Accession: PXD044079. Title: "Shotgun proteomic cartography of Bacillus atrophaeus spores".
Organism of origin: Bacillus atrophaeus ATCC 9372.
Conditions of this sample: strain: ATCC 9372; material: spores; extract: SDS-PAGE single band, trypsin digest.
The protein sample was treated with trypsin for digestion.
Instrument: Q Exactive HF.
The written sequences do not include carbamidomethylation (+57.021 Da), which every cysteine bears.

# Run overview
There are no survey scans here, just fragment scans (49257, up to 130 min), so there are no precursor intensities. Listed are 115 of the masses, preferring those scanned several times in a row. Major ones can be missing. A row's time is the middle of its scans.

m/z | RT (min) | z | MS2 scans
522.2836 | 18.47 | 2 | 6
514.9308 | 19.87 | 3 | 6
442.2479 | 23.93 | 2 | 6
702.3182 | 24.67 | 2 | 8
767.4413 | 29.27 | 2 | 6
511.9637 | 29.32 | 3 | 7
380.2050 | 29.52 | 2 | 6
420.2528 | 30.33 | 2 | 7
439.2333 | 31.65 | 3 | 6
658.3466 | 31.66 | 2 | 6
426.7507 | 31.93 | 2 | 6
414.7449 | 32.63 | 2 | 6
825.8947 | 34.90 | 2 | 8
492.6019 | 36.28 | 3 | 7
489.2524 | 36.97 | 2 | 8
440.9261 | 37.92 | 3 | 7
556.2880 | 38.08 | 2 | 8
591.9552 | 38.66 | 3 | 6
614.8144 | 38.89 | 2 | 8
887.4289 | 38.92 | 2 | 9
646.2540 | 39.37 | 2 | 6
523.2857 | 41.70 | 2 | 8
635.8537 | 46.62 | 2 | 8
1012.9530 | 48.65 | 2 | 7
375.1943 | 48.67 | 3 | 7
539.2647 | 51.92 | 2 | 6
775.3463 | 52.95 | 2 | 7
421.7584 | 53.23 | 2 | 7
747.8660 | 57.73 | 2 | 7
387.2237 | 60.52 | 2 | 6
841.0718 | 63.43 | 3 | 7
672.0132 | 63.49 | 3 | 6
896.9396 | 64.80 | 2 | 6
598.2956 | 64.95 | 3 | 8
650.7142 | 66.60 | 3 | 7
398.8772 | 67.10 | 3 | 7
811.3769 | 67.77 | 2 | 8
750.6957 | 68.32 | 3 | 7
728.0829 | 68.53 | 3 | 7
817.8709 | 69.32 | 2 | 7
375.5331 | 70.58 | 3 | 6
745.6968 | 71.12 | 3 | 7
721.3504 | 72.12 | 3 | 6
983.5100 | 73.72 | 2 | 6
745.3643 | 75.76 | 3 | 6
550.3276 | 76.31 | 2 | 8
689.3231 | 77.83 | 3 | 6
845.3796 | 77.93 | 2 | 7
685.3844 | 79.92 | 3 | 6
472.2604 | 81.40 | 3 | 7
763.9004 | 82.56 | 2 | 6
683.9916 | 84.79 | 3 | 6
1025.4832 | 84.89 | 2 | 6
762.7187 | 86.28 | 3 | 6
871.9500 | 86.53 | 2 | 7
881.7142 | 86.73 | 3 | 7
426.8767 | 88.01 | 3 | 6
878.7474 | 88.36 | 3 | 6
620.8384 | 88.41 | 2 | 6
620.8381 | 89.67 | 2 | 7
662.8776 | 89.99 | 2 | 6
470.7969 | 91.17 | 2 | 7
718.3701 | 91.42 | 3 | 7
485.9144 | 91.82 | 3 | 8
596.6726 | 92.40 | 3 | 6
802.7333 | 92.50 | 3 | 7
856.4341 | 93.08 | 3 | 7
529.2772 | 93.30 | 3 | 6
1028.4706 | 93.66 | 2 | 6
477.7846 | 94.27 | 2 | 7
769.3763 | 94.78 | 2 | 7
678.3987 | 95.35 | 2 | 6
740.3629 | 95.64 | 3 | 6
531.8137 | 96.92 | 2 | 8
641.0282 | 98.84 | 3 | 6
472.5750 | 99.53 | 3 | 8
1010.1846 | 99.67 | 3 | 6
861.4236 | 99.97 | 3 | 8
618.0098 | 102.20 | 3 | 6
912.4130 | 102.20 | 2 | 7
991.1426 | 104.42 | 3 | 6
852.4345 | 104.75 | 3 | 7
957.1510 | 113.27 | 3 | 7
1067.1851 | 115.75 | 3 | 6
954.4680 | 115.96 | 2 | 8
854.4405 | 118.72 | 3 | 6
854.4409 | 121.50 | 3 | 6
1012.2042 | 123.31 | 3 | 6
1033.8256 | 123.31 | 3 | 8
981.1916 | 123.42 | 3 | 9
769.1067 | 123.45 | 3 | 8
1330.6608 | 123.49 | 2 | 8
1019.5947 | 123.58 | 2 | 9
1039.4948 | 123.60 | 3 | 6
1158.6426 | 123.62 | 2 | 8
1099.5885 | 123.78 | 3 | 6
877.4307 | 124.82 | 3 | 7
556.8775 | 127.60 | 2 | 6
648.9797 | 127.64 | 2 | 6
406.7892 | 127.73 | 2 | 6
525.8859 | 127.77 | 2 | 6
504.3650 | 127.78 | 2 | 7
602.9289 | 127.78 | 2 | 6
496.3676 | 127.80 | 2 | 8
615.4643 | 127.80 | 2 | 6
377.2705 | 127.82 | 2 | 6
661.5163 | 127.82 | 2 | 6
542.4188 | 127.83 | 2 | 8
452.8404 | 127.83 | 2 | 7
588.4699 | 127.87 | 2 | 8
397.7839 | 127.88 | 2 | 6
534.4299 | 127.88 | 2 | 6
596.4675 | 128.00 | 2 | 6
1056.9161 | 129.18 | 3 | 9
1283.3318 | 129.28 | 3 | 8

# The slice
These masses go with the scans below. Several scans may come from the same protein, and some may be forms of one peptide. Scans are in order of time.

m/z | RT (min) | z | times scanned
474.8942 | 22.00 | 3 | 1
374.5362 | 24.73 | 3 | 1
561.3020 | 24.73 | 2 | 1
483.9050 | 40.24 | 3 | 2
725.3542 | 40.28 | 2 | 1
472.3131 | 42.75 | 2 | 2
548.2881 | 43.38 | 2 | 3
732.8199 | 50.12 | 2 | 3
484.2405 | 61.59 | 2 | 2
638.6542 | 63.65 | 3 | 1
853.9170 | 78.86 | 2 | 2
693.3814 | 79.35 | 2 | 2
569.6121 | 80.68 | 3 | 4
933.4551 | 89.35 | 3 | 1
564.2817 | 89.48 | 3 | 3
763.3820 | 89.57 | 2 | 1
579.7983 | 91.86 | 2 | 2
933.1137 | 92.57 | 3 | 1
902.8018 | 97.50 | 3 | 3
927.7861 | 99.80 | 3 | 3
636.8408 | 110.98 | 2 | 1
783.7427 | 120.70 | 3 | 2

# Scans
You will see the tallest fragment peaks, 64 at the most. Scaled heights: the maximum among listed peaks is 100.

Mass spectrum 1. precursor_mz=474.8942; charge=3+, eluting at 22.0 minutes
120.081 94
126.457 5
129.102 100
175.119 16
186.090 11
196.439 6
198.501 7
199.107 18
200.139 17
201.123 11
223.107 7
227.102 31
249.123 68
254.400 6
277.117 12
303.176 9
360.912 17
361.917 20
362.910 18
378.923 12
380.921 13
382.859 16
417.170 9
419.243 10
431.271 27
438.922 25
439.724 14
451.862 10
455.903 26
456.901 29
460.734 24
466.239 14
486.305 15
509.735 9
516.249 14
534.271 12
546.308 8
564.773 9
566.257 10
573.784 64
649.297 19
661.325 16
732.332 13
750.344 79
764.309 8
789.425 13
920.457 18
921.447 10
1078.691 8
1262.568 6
Proposed peptides: {"FEPEMKDDQRK": "near certain, 99%"}
Annotation:
y_3 +QRK	431.27
y_5 +DD	661.33
y_6 +K	789.43
y_7 +M	920.46
y_7^2	460.73
y_9^2 +PE	573.78
y_9^3	382.86
b_2 +FE	277.12
y_1-H2O	129.10
y_8-H2O^2	516.25
y_9-H2O^2	564.77
a_2	249.12
F immonium	120.08

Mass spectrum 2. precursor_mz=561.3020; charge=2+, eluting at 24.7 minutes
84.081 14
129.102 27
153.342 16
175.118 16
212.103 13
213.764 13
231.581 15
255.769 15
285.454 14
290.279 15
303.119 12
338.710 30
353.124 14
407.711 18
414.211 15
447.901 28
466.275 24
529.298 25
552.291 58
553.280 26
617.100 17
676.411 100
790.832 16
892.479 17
Proposed peptides: {"QTTDPIYKR": "near certain, 99%"}
Annotation:
y_1 +R	175.12
y_3 +YK	466.28
y_5 +PI	676.41
y_5^2	338.71
y_7 +TD	892.48
b_2-H2O	212.10
p-H2O^2	552.29
K-NH3 immonium	84.08

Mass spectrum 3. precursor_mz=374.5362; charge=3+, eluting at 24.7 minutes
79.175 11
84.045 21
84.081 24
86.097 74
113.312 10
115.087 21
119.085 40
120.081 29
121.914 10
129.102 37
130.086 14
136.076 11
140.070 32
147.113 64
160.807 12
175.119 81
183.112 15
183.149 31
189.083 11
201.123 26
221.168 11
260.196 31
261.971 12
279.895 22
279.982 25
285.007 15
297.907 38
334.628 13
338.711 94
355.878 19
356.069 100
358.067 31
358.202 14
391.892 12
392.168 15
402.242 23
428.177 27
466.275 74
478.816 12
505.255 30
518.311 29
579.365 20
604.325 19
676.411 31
The same neutral mass as scan 2, at another charge and at about the same time. The peaks in common include scan 2's y_1, y_3, y_5 and y_5^2.
Proposed peptides: {"QTTDPIYKR": "very likely, 95%"}
Annotation:
y_1 +R	175.12
y_3 +YK	466.28
y_4 +I	579.37
y_5 +P	676.41
y_5^2	338.71
b_4-H2O	428.18
Q-NH3 immonium	84.05
K-NH3 immonium	84.08
L/I immonium	86.10
Y immonium	136.08

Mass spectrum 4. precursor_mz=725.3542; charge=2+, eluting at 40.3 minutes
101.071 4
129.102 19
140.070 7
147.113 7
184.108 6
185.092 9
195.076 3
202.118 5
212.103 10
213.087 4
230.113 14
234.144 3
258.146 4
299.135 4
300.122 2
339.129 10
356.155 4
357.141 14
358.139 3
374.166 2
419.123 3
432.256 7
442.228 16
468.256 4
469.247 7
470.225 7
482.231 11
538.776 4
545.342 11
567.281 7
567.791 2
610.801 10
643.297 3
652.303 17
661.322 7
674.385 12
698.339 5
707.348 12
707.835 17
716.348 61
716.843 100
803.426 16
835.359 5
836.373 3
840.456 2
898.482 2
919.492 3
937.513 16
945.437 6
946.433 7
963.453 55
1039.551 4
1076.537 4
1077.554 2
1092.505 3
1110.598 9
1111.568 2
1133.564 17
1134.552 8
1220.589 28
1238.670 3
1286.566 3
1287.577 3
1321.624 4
Proposed peptides: {"QTSGICEELREK": "near certain, 99%"}
Annotation:
y_1 +K	147.11
y_3 +RE	432.26
y_4 +L	545.34
y_5 +E	674.39
y_6 +E	803.43
y_7 +C	963.45
y_7^2	482.23
y_8 +I	1076.54
y_8^2	538.78
y_9 +G	1133.56
y_9^2	567.28
y_10 +S	1220.59
y_10^2	610.80
y_11 +T	1321.62
y_11^2	661.32
b_2 +QT	230.11
b_4 +SG	374.17
b_11^2	652.30
y_1-H2O	129.10
y_2-H2O	258.15
y_7-H2O	945.44
y_7-NH3	946.43
b_2-H2O	212.10
b_2-NH3	213.09
b_3-H2O	299.14
b_3-NH3	300.12
b_4-H2O	356.16
b_4-NH3	357.14
b_5-H2O	469.25
b_5-NH3	470.23
b_11-NH3	1286.57
b_11-H2O^2	643.30
a_1	101.07
a_2	202.12
p-H2O^2	716.35
p-NH3^2	716.84
CEE internal	419.12
b_11-NH3 isotope	1287.58
Looks chimeric with: EDIQRGQVLAKPGTITPHSK (3+, m/z 725.73): y_2 234.14, y_4 468.26, y_8 840.46, y_9 937.51, b_9 1039.55

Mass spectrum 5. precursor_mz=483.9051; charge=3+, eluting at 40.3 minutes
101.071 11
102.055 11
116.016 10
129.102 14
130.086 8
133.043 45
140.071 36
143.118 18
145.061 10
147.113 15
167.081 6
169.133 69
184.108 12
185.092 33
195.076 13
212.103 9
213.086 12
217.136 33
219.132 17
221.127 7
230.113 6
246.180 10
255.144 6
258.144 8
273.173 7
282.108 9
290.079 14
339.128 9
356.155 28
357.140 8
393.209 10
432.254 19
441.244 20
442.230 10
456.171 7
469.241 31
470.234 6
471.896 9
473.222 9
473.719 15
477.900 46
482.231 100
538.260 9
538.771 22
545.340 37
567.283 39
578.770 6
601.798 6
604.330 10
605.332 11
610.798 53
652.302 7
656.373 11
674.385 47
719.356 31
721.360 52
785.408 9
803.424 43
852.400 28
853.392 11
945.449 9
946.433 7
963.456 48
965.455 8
The same neutral mass as scan 4, in a different charge state and at about the same time. The peaks in common include scan 4's y_4, y_5, y_6, y_7, y_7^2, y_8^2, y_9^2 and y_10^2.
Proposed peptides: {"QTSGICEELREK": "near certain, 99%"}
Annotation:
y_1 +K	147.11
y_3 +RE	432.25
y_4 +L	545.34
y_4^2	273.17
y_5 +E	674.39
y_6 +E	803.42
y_7 +C	963.46
y_7^2	482.23
y_8^2 +I	538.77
y_9^2 +G	567.28
y_10^2 +S	610.80
b_2 +QT	230.11
b_11^2	652.30
y_1-H2O	129.10
y_1-NH3	130.09
y_2-H2O	258.14
y_5-H2O	656.37
y_6-H2O	785.41
y_6-H2O^2	393.21
y_7-H2O	945.45
y_7-NH3	946.43
y_7-H2O^2	473.22
y_7-NH3^2	473.72
y_10-H2O^2	601.80
b_2-H2O	212.10
b_2-NH3	213.09
b_4-H2O	356.16
b_4-NH3	357.14
b_5-H2O	469.24
b_10-H2O^2	578.77
a_1	101.07
p-H2O^3	477.90
SG internal	145.06
CE internal	290.08
E immonium	102.06
C(cam) immonium	133.04

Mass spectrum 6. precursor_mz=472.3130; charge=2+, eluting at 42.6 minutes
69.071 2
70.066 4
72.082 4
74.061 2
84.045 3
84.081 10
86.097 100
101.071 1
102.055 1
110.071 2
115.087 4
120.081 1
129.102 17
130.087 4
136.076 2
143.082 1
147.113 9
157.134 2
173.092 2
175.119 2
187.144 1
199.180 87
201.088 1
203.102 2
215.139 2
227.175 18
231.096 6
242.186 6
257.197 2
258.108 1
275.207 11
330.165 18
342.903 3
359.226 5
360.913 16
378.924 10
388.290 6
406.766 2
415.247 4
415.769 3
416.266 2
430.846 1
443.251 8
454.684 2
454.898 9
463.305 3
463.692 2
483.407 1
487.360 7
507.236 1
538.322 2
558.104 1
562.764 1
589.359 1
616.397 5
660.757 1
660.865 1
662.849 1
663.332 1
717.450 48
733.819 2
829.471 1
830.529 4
Proposed peptides: {"LITEVIKK": "near certain, 99%"}
Annotation:
y_1 +K	147.11
y_2 +K	275.21
y_3 +I	388.29
y_4 +V	487.36
y_5 +E	616.40
y_6 +T	717.45
y_6^2	359.23
y_7 +I	830.53
y_7^2	415.77
b_2 +LI	227.18
y_1-H2O	129.10
y_1-NH3	130.09
y_2-H2O	257.20
y_7-H2O^2	406.77
b_5-H2O	538.32
a_2	199.18
p-H2O^2	463.31
IT-CO internal	187.14
TE-CO internal	203.10
IT internal	215.14
TE internal	231.10
IK internal	242.19
TEV internal	330.17
ITEV internal	443.25
V immonium	72.08
T immonium	74.06
E-H2O immonium	84.05
K-NH3 immonium	84.08
L/I immonium	86.10
E immonium	102.06

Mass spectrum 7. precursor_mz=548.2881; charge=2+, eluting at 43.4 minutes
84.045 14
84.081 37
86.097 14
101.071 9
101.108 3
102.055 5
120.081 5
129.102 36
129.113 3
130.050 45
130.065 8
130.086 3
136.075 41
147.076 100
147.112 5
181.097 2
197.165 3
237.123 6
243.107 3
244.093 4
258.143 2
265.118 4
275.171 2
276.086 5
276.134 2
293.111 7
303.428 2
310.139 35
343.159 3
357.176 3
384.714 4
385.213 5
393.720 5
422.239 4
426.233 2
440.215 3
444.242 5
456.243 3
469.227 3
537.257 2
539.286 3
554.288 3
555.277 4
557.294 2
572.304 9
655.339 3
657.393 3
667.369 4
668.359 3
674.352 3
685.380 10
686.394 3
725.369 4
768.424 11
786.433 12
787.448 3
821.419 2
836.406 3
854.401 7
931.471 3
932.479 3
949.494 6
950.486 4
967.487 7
Proposed peptides: {"KTVDQITYQ": "near certain, 99%"}
Annotation:
y_1 +Q	147.08
y_2 +Y	310.14
b_4	444.24
b_5 +Q	572.30
b_6 +I	685.38
b_7 +T	786.43
b_7^2	393.72
b_8 +Y	949.49
y_1-NH3	130.05
y_2-NH3	293.11
b_4-H2O	426.23
b_5-H2O	554.29
b_5-NH3	555.28
b_6-H2O	667.37
b_6-NH3	668.36
b_7-H2O	768.42
b_7-H2O^2	384.71
b_8-NH3	932.48
a_1	101.11
a_6	657.39
p-H2O^2	539.29
TY-CO internal	237.12
DQ internal	244.09
TY internal	265.12
VDQ internal	343.16
DQI internal	357.18
VDQI internal	456.24
Q-NH3 immonium	84.05
K-NH3 immonium	84.08
L/I immonium	86.10
Q immonium	101.07
Y immonium	136.08

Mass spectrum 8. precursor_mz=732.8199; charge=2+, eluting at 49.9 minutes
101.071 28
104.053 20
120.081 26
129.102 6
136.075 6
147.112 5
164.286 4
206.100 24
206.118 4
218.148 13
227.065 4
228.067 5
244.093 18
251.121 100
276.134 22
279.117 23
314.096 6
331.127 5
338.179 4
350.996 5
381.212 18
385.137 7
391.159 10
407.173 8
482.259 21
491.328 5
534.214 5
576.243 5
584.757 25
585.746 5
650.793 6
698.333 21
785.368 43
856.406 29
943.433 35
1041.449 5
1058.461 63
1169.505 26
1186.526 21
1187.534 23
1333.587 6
Proposed peptides: {"MFQDSASSETYAK": "near certain, 99%"}
Annotation:
y_1 +K	147.11
y_2 +A	218.15
y_3 +Y	381.21
y_4 +T	482.26
y_6 +SE	698.33
y_7 +S	785.37
y_8 +A	856.41
y_9 +S	943.43
y_10 +D	1058.46
y_11 +Q	1186.53
y_12 +F	1333.59
b_2 +MF	279.12
b_3 +Q	407.17
y_1-H2O	129.10
y_11-H2O^2	584.76
a_2	251.12
QD internal	244.09
FQ internal	276.13
FQD internal	391.16
Q immonium	101.07
M immonium	104.05
F immonium	120.08
Y immonium	136.08
y_11 isotope	1187.53

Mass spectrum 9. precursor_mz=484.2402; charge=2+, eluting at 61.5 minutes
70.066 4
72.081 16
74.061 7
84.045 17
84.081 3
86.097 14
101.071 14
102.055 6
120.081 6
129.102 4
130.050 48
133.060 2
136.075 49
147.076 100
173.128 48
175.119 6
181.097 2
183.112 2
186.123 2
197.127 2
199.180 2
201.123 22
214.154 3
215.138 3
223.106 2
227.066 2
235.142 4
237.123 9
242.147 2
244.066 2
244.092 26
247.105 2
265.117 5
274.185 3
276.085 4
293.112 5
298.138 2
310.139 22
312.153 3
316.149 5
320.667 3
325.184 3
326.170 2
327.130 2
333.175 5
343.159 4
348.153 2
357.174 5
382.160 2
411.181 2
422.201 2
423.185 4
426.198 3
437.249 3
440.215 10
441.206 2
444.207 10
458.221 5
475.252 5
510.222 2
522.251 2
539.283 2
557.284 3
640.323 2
Against scan 7, this peptide measures about 128.10 Da lighter. Recurring here: that scan's y_1 and y_2. Moved by the same mass: scan 7's b_4 to 316.15 (b_3 here), b_5 to 444.21 (b_4 here).
Proposed peptides: {"TVDQITYQ": "near certain, 99%"}
Annotation:
y_1 +Q	147.08
y_2 +Y	310.14
b_2 +TV	201.12
b_3 +D	316.15
b_4 +Q	444.21
y_1-NH3	130.05
y_2-NH3	293.11
b_2-H2O	183.11
b_3-H2O	298.14
b_4-H2O	426.20
b_5-H2O	539.28
b_6-H2O	640.32
a_1	74.06
a_2	173.13
IT-H2O internal	197.13
QI-CO internal	214.15
IT internal	215.14
TY-CO internal	237.12
QI internal	242.15
DQ internal	244.09
TY-H2O internal	247.11
TY internal	265.12
VDQ internal	343.16
DQI internal	357.17
DQIT internal	458.22
V immonium	72.08
Q-NH3 immonium	84.05
L/I immonium	86.10
Q immonium	101.07
Y immonium	136.08

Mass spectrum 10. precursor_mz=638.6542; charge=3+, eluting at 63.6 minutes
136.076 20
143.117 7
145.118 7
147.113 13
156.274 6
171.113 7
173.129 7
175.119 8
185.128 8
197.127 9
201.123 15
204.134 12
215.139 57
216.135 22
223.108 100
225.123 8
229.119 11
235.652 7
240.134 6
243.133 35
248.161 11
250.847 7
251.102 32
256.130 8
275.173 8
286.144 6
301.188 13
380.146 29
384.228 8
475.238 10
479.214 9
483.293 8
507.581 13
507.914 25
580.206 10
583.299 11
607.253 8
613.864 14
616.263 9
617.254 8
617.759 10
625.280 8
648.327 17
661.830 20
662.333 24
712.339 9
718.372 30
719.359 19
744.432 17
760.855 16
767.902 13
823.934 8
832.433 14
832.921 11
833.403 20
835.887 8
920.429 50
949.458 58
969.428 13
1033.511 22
Proposed peptides: {"SYEVLASSKPYGEEVAGK": "very likely, 90%"}
Annotation:
y_1 +K	147.11
y_2 +G	204.13
y_3 +A	275.17
y_9	949.46
y_9^2	475.24
y_13^2	661.83
y_14^2 +L	718.37
y_15^2 +V	767.90
y_16^2 +E	832.43
b_2 +SY	251.10
b_3 +E	380.15
b_4 +V	479.21
a_2	223.11
Y immonium	136.08
y_13^2 isotope	662.33

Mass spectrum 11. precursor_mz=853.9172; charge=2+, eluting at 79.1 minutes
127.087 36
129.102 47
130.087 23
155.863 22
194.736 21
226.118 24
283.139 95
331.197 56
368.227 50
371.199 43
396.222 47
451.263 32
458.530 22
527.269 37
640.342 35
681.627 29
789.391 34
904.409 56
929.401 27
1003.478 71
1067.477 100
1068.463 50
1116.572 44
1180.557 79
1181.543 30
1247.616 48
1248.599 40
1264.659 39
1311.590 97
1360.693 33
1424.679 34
Proposed peptides: {"GPQIMLYDASM(+15.99)ISHK": "near certain, 99%"}
Annotation:
y_3 +SHK	371.20
y_7	789.39
y_8 +D	904.41
y_9 +Y	1067.48
y_10 +L	1180.56
y_11 +M	1311.59
y_12 +I	1424.68
b_3 +GPQ	283.14
b_4 +I	396.22
b_5 +M	527.27
b_6 +L	640.34
y_1-H2O	129.10
y_1-NH3	130.09
y_9-CH4SO	1003.48
a_2	127.09
a_4	368.23
PQ internal	226.12

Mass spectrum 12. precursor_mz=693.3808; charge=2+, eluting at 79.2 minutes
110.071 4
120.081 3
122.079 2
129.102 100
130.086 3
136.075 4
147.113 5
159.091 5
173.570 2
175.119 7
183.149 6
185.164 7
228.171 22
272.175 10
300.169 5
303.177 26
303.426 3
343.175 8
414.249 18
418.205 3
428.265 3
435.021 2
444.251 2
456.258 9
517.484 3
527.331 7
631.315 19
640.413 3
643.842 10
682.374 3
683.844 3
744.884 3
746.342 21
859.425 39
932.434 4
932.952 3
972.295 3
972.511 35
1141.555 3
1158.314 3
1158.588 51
Proposed peptides: {"VKWILDNVDGAR": "near certain, 99%"}
Annotation:
y_1 +R	175.12
y_3 +GA	303.18
y_4 +D	418.21
y_6 +NV	631.32
y_7 +D	746.34
y_8 +L	859.43
y_9 +I	972.51
y_10 +W	1158.59
y_11^2 +K	643.84
b_2 +VK	228.17
b_3 +W	414.25
b_4 +I	527.33
b_5 +L	640.41
y_10-NH3	1141.56
WI-CO internal	272.18
WI internal	300.17
KWI internal	428.27
W immonium	159.09

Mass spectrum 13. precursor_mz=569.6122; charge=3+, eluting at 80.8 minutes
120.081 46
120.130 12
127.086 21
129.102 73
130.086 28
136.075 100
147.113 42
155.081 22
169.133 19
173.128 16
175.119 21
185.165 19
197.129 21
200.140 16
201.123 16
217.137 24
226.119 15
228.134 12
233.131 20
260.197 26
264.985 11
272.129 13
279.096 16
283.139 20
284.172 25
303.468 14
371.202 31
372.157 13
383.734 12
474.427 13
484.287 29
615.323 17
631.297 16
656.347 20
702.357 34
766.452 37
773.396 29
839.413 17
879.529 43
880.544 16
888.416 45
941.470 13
Proposed peptides: {"GPQIM(+15.99)LYDASMISHK": "near certain, 99%"}
Annotation:
y_1 +K	147.11
y_2 +H	284.17
y_3 +S	371.20
y_4 +I	484.29
y_5 +M	615.32
y_6 +S	702.36
y_7 +A	773.40
y_8 +D	888.42
b_2 +GP	155.08
b_3 +Q	283.14
b_6 +IM(+15.99)L	656.35
y_1-H2O	129.10
y_1-NH3	130.09
b_9-CH4SO	941.47
a_2	127.09
IS-CO internal	173.13
IS internal	201.12
PQ internal	226.12
YD internal	279.10
Y immonium	136.08

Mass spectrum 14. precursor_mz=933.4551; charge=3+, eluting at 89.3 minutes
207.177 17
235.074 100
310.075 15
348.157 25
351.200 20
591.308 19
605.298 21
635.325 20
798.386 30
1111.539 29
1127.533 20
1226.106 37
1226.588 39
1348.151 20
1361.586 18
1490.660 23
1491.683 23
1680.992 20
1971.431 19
Proposed peptides: {"SM(+15.99)LPEVKPSSHVYAETIDYHFFGK": "very likely, 90%"}
Annotation:
y_3 +FGK	351.20
y_5 +HF	635.33
y_6 +Y	798.39
y_9 +TID	1127.53
y_12 +YAE	1490.66
y_21^2	1226.11
b_2 +SM(+15.99)	235.07
b_3 +L	348.16
b_11^2	605.30

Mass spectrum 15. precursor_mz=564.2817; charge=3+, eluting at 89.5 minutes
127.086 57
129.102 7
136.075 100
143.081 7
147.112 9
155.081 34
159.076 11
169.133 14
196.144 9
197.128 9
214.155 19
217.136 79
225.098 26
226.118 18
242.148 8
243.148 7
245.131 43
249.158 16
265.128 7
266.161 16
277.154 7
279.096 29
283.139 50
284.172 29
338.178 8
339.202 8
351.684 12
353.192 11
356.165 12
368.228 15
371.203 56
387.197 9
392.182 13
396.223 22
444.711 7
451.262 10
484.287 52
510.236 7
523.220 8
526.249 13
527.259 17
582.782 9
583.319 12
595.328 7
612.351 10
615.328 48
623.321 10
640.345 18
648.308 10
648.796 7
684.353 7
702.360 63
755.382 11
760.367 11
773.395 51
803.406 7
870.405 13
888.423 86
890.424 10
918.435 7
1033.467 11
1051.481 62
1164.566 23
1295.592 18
Compared with scan 13, this peptide measures about 15.99 Da lighter. Recurring here: that scan's y_1, y_2, y_3, y_4, y_5, y_6, y_7 and y_8. Shifted by that mass: that scan's b_6 to 640.35.
Proposed peptides: {"GPQIMLYDASMISHK": "near certain, 99%"}
Annotation:
y_1 +K	147.11
y_2 +H	284.17
y_3 +S	371.20
y_4 +I	484.29
y_5 +M	615.33
y_6 +S	702.36
y_6^2	351.68
y_7 +A	773.40
y_7^2	387.20
y_8 +D	888.42
y_8^2	444.71
y_9 +Y	1051.48
y_9^2	526.25
y_10 +L	1164.57
y_10^2	582.78
y_11 +M	1295.59
y_11^2	648.31
b_2 +GP	155.08
b_3 +Q	283.14
b_4 +I	396.22
b_5 +M	527.26
b_6 +L	640.35
b_7 +Y	803.41
b_8 +D	918.44
y_1-H2O	129.10
y_2-H2O	266.16
y_3-H2O	353.19
y_6-H2O	684.35
y_7-H2O	755.38
y_8-H2O	870.41
y_9-H2O	1033.47
y_13-NH3^2	760.37
b_3-H2O	265.13
b_5-NH3	510.24
b_6-NH3	623.32
a_2	127.09
a_4	368.23
a_6	612.35
AS internal	159.08
QI-CO internal	214.16
IM-CO internal	217.14
SH internal	225.10
PQ internal	226.12
QI internal	242.15
IM internal	245.13
LY-CO internal	249.16
LY internal	277.15
YD internal	279.10
ISH internal	338.18
PQI internal	339.20
LYD internal	392.18
MLYD internal	523.22
Y immonium	136.08

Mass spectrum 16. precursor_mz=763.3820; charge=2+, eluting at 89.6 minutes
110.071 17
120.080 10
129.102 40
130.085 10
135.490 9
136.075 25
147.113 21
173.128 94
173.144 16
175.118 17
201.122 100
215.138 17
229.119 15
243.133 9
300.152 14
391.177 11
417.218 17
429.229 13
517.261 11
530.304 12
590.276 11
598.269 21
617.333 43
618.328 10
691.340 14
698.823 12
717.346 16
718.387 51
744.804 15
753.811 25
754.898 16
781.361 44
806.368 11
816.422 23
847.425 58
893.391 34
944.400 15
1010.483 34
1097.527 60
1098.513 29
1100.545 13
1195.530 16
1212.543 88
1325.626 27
Proposed peptides: {"SLIDSYETSLNQR": "near certain, 99%"}
Annotation:
y_1 +R	175.12
y_3 +NQ	417.22
y_4 +L	530.30
y_5 +S	617.33
y_6 +T	718.39
y_7 +E	847.43
y_8 +Y	1010.48
y_9 +S	1097.53
y_10 +D	1212.54
y_11 +I	1325.63
b_2 +SL	201.12
b_4 +ID	429.23
y_10-NH3^2	598.27
a_2	173.13
ID internal	229.12
Y immonium	136.08

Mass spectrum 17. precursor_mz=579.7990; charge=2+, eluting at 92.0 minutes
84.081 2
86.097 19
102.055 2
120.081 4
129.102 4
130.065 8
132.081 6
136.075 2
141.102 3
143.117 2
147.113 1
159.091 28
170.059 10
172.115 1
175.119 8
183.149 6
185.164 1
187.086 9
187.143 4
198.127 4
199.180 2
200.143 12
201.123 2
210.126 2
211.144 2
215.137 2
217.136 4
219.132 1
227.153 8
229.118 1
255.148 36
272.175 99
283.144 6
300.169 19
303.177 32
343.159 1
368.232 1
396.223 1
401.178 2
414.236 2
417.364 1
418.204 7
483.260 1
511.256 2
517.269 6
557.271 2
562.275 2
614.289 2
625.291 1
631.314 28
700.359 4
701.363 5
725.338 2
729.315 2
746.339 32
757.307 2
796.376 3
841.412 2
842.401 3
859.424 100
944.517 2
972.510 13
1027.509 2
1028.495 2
Relative to scan 12, the neutral mass is about 227.16 Da lighter. Recurring here: that scan's y_1, y_3, y_4, y_6, y_7, y_8 and y_9. Shifted by that mass: scan 12's b_4 to 300.17 (b_2 here).
Proposed peptides: {"WILDNVDGAR": "near certain, 99%"}
Annotation:
y_1 +R	175.12
y_3 +GA	303.18
y_4 +D	418.20
y_5 +V	517.27
y_6 +N	631.31
y_7 +D	746.34
y_8 +L	859.42
y_9 +I	972.51
b_2 +WI	300.17
y_4-NH3	401.18
y_6-NH3	614.29
y_7-NH3	729.32
y_8-H2O	841.41
y_8-NH3	842.40
b_5-NH3	625.29
a_2	272.18
LD-CO internal	201.12
LD internal	229.12
LDN internal	343.16
L/I immonium	86.10
W immonium	159.09

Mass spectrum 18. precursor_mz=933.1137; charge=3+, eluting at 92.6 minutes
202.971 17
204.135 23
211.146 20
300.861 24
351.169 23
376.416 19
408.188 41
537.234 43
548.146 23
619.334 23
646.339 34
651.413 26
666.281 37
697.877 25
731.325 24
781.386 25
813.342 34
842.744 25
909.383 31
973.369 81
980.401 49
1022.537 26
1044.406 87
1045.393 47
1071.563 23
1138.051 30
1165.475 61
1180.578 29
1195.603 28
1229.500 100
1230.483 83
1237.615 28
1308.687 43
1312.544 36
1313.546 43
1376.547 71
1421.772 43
Proposed peptides: {"KIPIAGAAGDQQSALFGQACFEEGM(+15.99)GK": "near certain, 99%"}
Annotation:
y_2 +GK	204.14
y_3 +M(+15.99)	351.17
y_4 +G	408.19
y_5 +E	537.23
y_6 +E	666.28
y_7 +F	813.34
y_8 +C	973.37
y_9 +A	1044.41
y_11 +GQ	1229.50
y_12 +F	1376.55
b_7	651.41
b_13^2	619.33
b_14 +A	1308.69
b_15 +L	1421.77
b_14-NH3^2	646.34
IP internal	211.15

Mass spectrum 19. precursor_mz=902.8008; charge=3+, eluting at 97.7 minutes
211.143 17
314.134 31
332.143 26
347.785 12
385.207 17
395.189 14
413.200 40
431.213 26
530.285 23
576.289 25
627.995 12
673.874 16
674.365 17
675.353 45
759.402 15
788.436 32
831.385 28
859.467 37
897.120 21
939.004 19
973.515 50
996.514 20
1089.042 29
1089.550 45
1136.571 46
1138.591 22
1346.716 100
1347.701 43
Proposed peptides: {"ETTVVWDKDTGKPIYNAIVWQSR": "near certain, 99%"}
Annotation:
y_4	576.29
y_5 +V	675.35
y_6 +I	788.44
y_7 +A	859.47
y_8 +N	973.52
y_9 +Y	1136.57
y_11 +PI	1346.72
y_18^2	1089.04
y_19^2 +V	1138.59
b_3 +ETT	332.14
b_4 +V	431.21
b_5 +V	530.29
b_7 +WD	831.39
b_3-H2O	314.13
b_4-H2O	413.20
p-NH3^3	897.12
PI internal	211.14
y_18^2 isotope	1089.55

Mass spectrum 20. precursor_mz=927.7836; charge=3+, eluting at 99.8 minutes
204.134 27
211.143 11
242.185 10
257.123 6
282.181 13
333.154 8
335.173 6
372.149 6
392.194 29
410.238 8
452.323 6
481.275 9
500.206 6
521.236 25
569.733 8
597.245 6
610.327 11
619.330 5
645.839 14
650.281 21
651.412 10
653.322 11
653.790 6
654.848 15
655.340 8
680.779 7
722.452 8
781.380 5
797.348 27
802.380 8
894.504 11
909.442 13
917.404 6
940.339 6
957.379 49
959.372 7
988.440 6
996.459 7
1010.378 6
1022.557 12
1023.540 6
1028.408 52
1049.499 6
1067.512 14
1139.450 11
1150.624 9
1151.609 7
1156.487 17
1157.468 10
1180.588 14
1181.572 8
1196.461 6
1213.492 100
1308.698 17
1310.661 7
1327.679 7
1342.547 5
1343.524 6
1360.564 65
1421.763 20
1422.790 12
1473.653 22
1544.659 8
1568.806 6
Against scan 18, this peptide measures about 15.99 Da lighter. Shared peaks include that scan's b_7, b_13^2, b_14, b_15 and y_2. Shifted by that mass: that scan's y_3 to 335.17, y_4 to 392.19, y_5 to 521.24, y_6 to 650.28, y_7 to 797.35.
Proposed peptides: {"KIPIAGAAGDQQSALFGQACFEEGMGK": "near certain, 99%"}
Annotation:
y_2 +GK	204.13
y_3 +M	335.17
y_4 +G	392.19
y_5 +E	521.24
y_6 +E	650.28
y_7 +F	797.35
y_8 +C	957.38
y_9 +A	1028.41
y_10 +Q	1156.49
y_11 +G	1213.49
y_12 +F	1360.56
y_12^2	680.78
y_13 +L	1473.65
y_14 +A	1544.66
b_2 +KI	242.19
b_4 +PI	452.32
b_7 +AGA	651.41
b_8 +A	722.45
b_10 +GD	894.50
b_11 +Q	1022.56
b_12 +Q	1150.62
b_13^2 +S	619.33
b_14 +A	1308.70
b_14^2	654.85
b_15 +L	1421.76
y_8-NH3	940.34
y_10-NH3	1139.45
y_10-H2O^2	569.73
y_11-NH3	1196.46
y_12-H2O	1342.55
y_12-NH3	1343.52
b_6-NH3^2	282.18
b_13-H2O^2	610.33
b_14-H2O^2	645.84
IP internal	211.14
QQ internal	257.12
FGQ internal	333.15
DQQ internal	372.15
PIAGA internal	410.24
PIAGAA internal	481.28

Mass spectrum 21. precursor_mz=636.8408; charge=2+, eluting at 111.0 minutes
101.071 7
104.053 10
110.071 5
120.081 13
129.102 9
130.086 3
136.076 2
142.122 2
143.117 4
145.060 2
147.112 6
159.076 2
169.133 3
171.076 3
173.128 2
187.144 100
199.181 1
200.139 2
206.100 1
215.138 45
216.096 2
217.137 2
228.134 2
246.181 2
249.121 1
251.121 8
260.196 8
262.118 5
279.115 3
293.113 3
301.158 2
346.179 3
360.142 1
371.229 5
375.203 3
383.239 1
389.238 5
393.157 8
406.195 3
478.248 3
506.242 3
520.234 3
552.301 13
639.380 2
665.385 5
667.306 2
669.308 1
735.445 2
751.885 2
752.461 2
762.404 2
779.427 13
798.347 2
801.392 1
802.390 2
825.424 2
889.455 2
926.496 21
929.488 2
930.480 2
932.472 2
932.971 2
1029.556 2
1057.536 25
Proposed peptides: {"TLMFNIYELK as its M+1 isotope": "near certain, 99%"}
Annotation:
y_1 +K	147.11
y_2 +L	260.20
y_3 +E	389.24
y_4 +Y	552.30
y_5 +I	665.39
y_6 +N	779.43
y_7 +F	926.50
y_8 +M	1057.54
b_2 +TL	215.14
b_3 +M	346.18
y_1-H2O	129.10
y_1-NH3	130.09
y_3-H2O	371.23
y_6-NH3	762.40
a_2	187.14
NI-CO internal	200.14
NI internal	228.13
MF-CO internal	251.12
FN internal	262.12
MF internal	279.12
YE internal	293.11
FNI internal	375.20
MFN internal	393.16
IYE internal	406.20
LMFN internal	506.24
M immonium	104.05
F immonium	120.08
Y immonium	136.08

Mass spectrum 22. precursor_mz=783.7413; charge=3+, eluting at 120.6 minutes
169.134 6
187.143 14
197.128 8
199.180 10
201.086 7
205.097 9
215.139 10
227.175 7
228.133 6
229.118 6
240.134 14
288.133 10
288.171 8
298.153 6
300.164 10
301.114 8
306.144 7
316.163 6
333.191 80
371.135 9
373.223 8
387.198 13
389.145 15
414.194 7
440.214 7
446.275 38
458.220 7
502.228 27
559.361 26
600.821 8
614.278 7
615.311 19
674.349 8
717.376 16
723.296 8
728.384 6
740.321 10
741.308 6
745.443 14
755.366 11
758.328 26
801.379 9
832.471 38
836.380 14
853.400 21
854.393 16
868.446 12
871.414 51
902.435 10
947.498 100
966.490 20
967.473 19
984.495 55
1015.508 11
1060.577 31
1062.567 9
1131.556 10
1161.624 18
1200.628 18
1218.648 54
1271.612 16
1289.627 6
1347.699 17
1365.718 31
Proposed peptides: {"EKAENGELLFGTIDSWLIWK": "near certain, 99%"}
Annotation:
y_2 +WK	333.19
y_3 +I	446.28
y_4 +L	559.36
y_5 +W	745.44
y_5^2	373.22
y_6 +S	832.47
y_7 +D	947.50
y_8 +I	1060.58
y_9 +T	1161.62
y_10 +G	1218.65
y_11 +F	1365.72
b_4	458.22
b_7 +NGE	758.33
b_8 +L	871.41
b_9 +L	984.50
b_10 +F	1131.56
b_12 +GT	1289.63
y_2-NH3	316.16
y_10-H2O	1200.63
y_10-H2O^2	600.82
y_11-H2O	1347.70
y_11-H2O^2	674.35
b_2-H2O	240.13
b_4-H2O	440.21
b_6-H2O^2	306.14
b_7-H2O	740.32
b_7-NH3	741.31
b_8-H2O	853.40
b_8-NH3	854.39
b_9-H2O	966.49
b_9-NH3	967.47
b_12-H2O	1271.61
TI-CO internal	187.14
TI-H2O internal	197.13
LL-CO internal	199.18
AE internal	201.09
FG internal	205.10
TI internal	215.14
LL internal	227.18
ID internal	229.12
ENG internal	301.11
DSW-H2O internal	371.14
SWL internal	387.20
DSW internal	389.15
NGEL internal	414.19
IDSW internal	502.23

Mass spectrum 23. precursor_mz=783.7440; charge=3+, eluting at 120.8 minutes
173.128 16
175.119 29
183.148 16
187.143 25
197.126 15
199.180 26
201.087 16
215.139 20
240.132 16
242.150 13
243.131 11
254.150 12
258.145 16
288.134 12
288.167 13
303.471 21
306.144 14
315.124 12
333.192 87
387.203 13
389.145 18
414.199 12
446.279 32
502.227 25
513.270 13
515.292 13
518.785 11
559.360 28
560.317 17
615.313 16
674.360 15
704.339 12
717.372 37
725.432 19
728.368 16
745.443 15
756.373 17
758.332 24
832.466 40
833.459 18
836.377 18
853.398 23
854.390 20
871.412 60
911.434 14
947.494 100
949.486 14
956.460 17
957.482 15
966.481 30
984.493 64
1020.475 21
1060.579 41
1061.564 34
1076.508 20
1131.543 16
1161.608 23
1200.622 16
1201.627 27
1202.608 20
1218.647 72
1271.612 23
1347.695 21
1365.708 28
The same precursor as scan 22 and at about the same time. The peaks in common include that scan's y_4, y_5, y_6, y_7, y_8, y_9, y_10 and y_11.
Proposed peptides: {"EKAENGELLFGTIDSWLIWK": "near certain, 99%"}
Annotation:
y_2 +WK	333.19
y_3 +I	446.28
y_4 +L	559.36
y_5 +W	745.44
y_6 +S	832.47
y_7 +D	947.49
y_8 +I	1060.58
y_9 +T	1161.61
y_10 +G	1218.65
y_11 +F	1365.71
b_2 +EK	258.15
b_7	758.33
b_8 +L	871.41
b_9 +L	984.49
y_10-H2O	1200.62
y_10-NH3	1201.63
y_11-H2O	1347.70
y_11-H2O^2	674.36
b_2-H2O	240.13
b_6-H2O^2	306.14
b_8-H2O	853.40
b_8-NH3	854.39
b_9-H2O	966.48
b_12-H2O	1271.61
TI-CO internal	187.14
TI-H2O internal	197.13
AE internal	201.09
TI internal	215.14
EL internal	243.13
SWL internal	387.20
DSW internal	389.15
NGEL internal	414.20
IDSW internal	502.23

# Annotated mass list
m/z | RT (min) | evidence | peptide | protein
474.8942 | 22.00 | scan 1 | FEPEMKDDQRK | glpK
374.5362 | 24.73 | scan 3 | QTTDPIYKR | histidine kinase (A0ABN3ZF03)
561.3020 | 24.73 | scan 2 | QTTDPIYKR | histidine kinase (A0ABN3ZF03)
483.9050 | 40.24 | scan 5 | QTSGICEELREK | glpK
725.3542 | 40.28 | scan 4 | QTSGICEELREK | glpK
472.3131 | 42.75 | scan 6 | LITEVIKK | YsdC (A0ABN3ZCD1)
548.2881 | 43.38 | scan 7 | KTVDQITYQ | YsdC (A0ABN3ZCD1)
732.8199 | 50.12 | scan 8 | MFQDSASSETYAK | glpK
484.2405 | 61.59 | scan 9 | TVDQITYQ | YsdC (A0ABN3ZCD1)
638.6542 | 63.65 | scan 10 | SYEVLASSKPYGEEVAGK | histidine kinase (A0ABN3ZF03)
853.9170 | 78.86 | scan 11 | GPQIMLYDASM(+15.99)ISHK | YsdC (A0ABN3ZCD1)
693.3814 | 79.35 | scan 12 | VKWILDNVDGAR | glpK
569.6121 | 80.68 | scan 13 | GPQIM(+15.99)LYDASMISHK | YsdC (A0ABN3ZCD1)
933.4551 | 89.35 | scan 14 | SM(+15.99)LPEVKPSSHVYAETIDYHFFGK | glpK
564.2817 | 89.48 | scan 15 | GPQIMLYDASMISHK | YsdC (A0ABN3ZCD1)
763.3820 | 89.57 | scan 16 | SLIDSYETSLNQR | histidine kinase (A0ABN3ZF03)
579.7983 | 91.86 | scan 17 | WILDNVDGAR | glpK
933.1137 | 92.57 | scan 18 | KIPIAGAAGDQQSALFGQACFEEGM(+15.99)GK | glpK
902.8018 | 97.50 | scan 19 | ETTVVWDKDTGKPIYNAIVWQSR | glpK
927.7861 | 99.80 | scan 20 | KIPIAGAAGDQQSALFGQACFEEGMGK | glpK
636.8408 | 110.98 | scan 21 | TLMFNIYELK as its M+1 isotope | glpK
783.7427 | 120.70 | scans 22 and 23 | EKAENGELLFGTIDSWLIWK | glpK

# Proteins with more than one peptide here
- Scans 1, 4, 5, 8, 12, 14, 17, 18, 19, 20, 21, 22 and 23: 10 peptides of Glycerol kinase (glpK, A0ABM5LU50). These scans cover residues 83-117, 140-171, 188-197, 211-261, 321-333 and 469-479 of its 496 residues.
- Scans 2, 3, 10 and 16: 3 peptides of histidine kinase (BATR1942_18290, A0ABN3ZF03). These scans cover residues 40-52 and 99-125 of its 611 residues.
- Scans 6, 7, 9, 11, 13 and 15: 4 peptides of YsdC (BATR1942_12190, A0ABN3ZCD1). These scans cover residues 259-273, 342-349 and 353-361 of its 361 residues.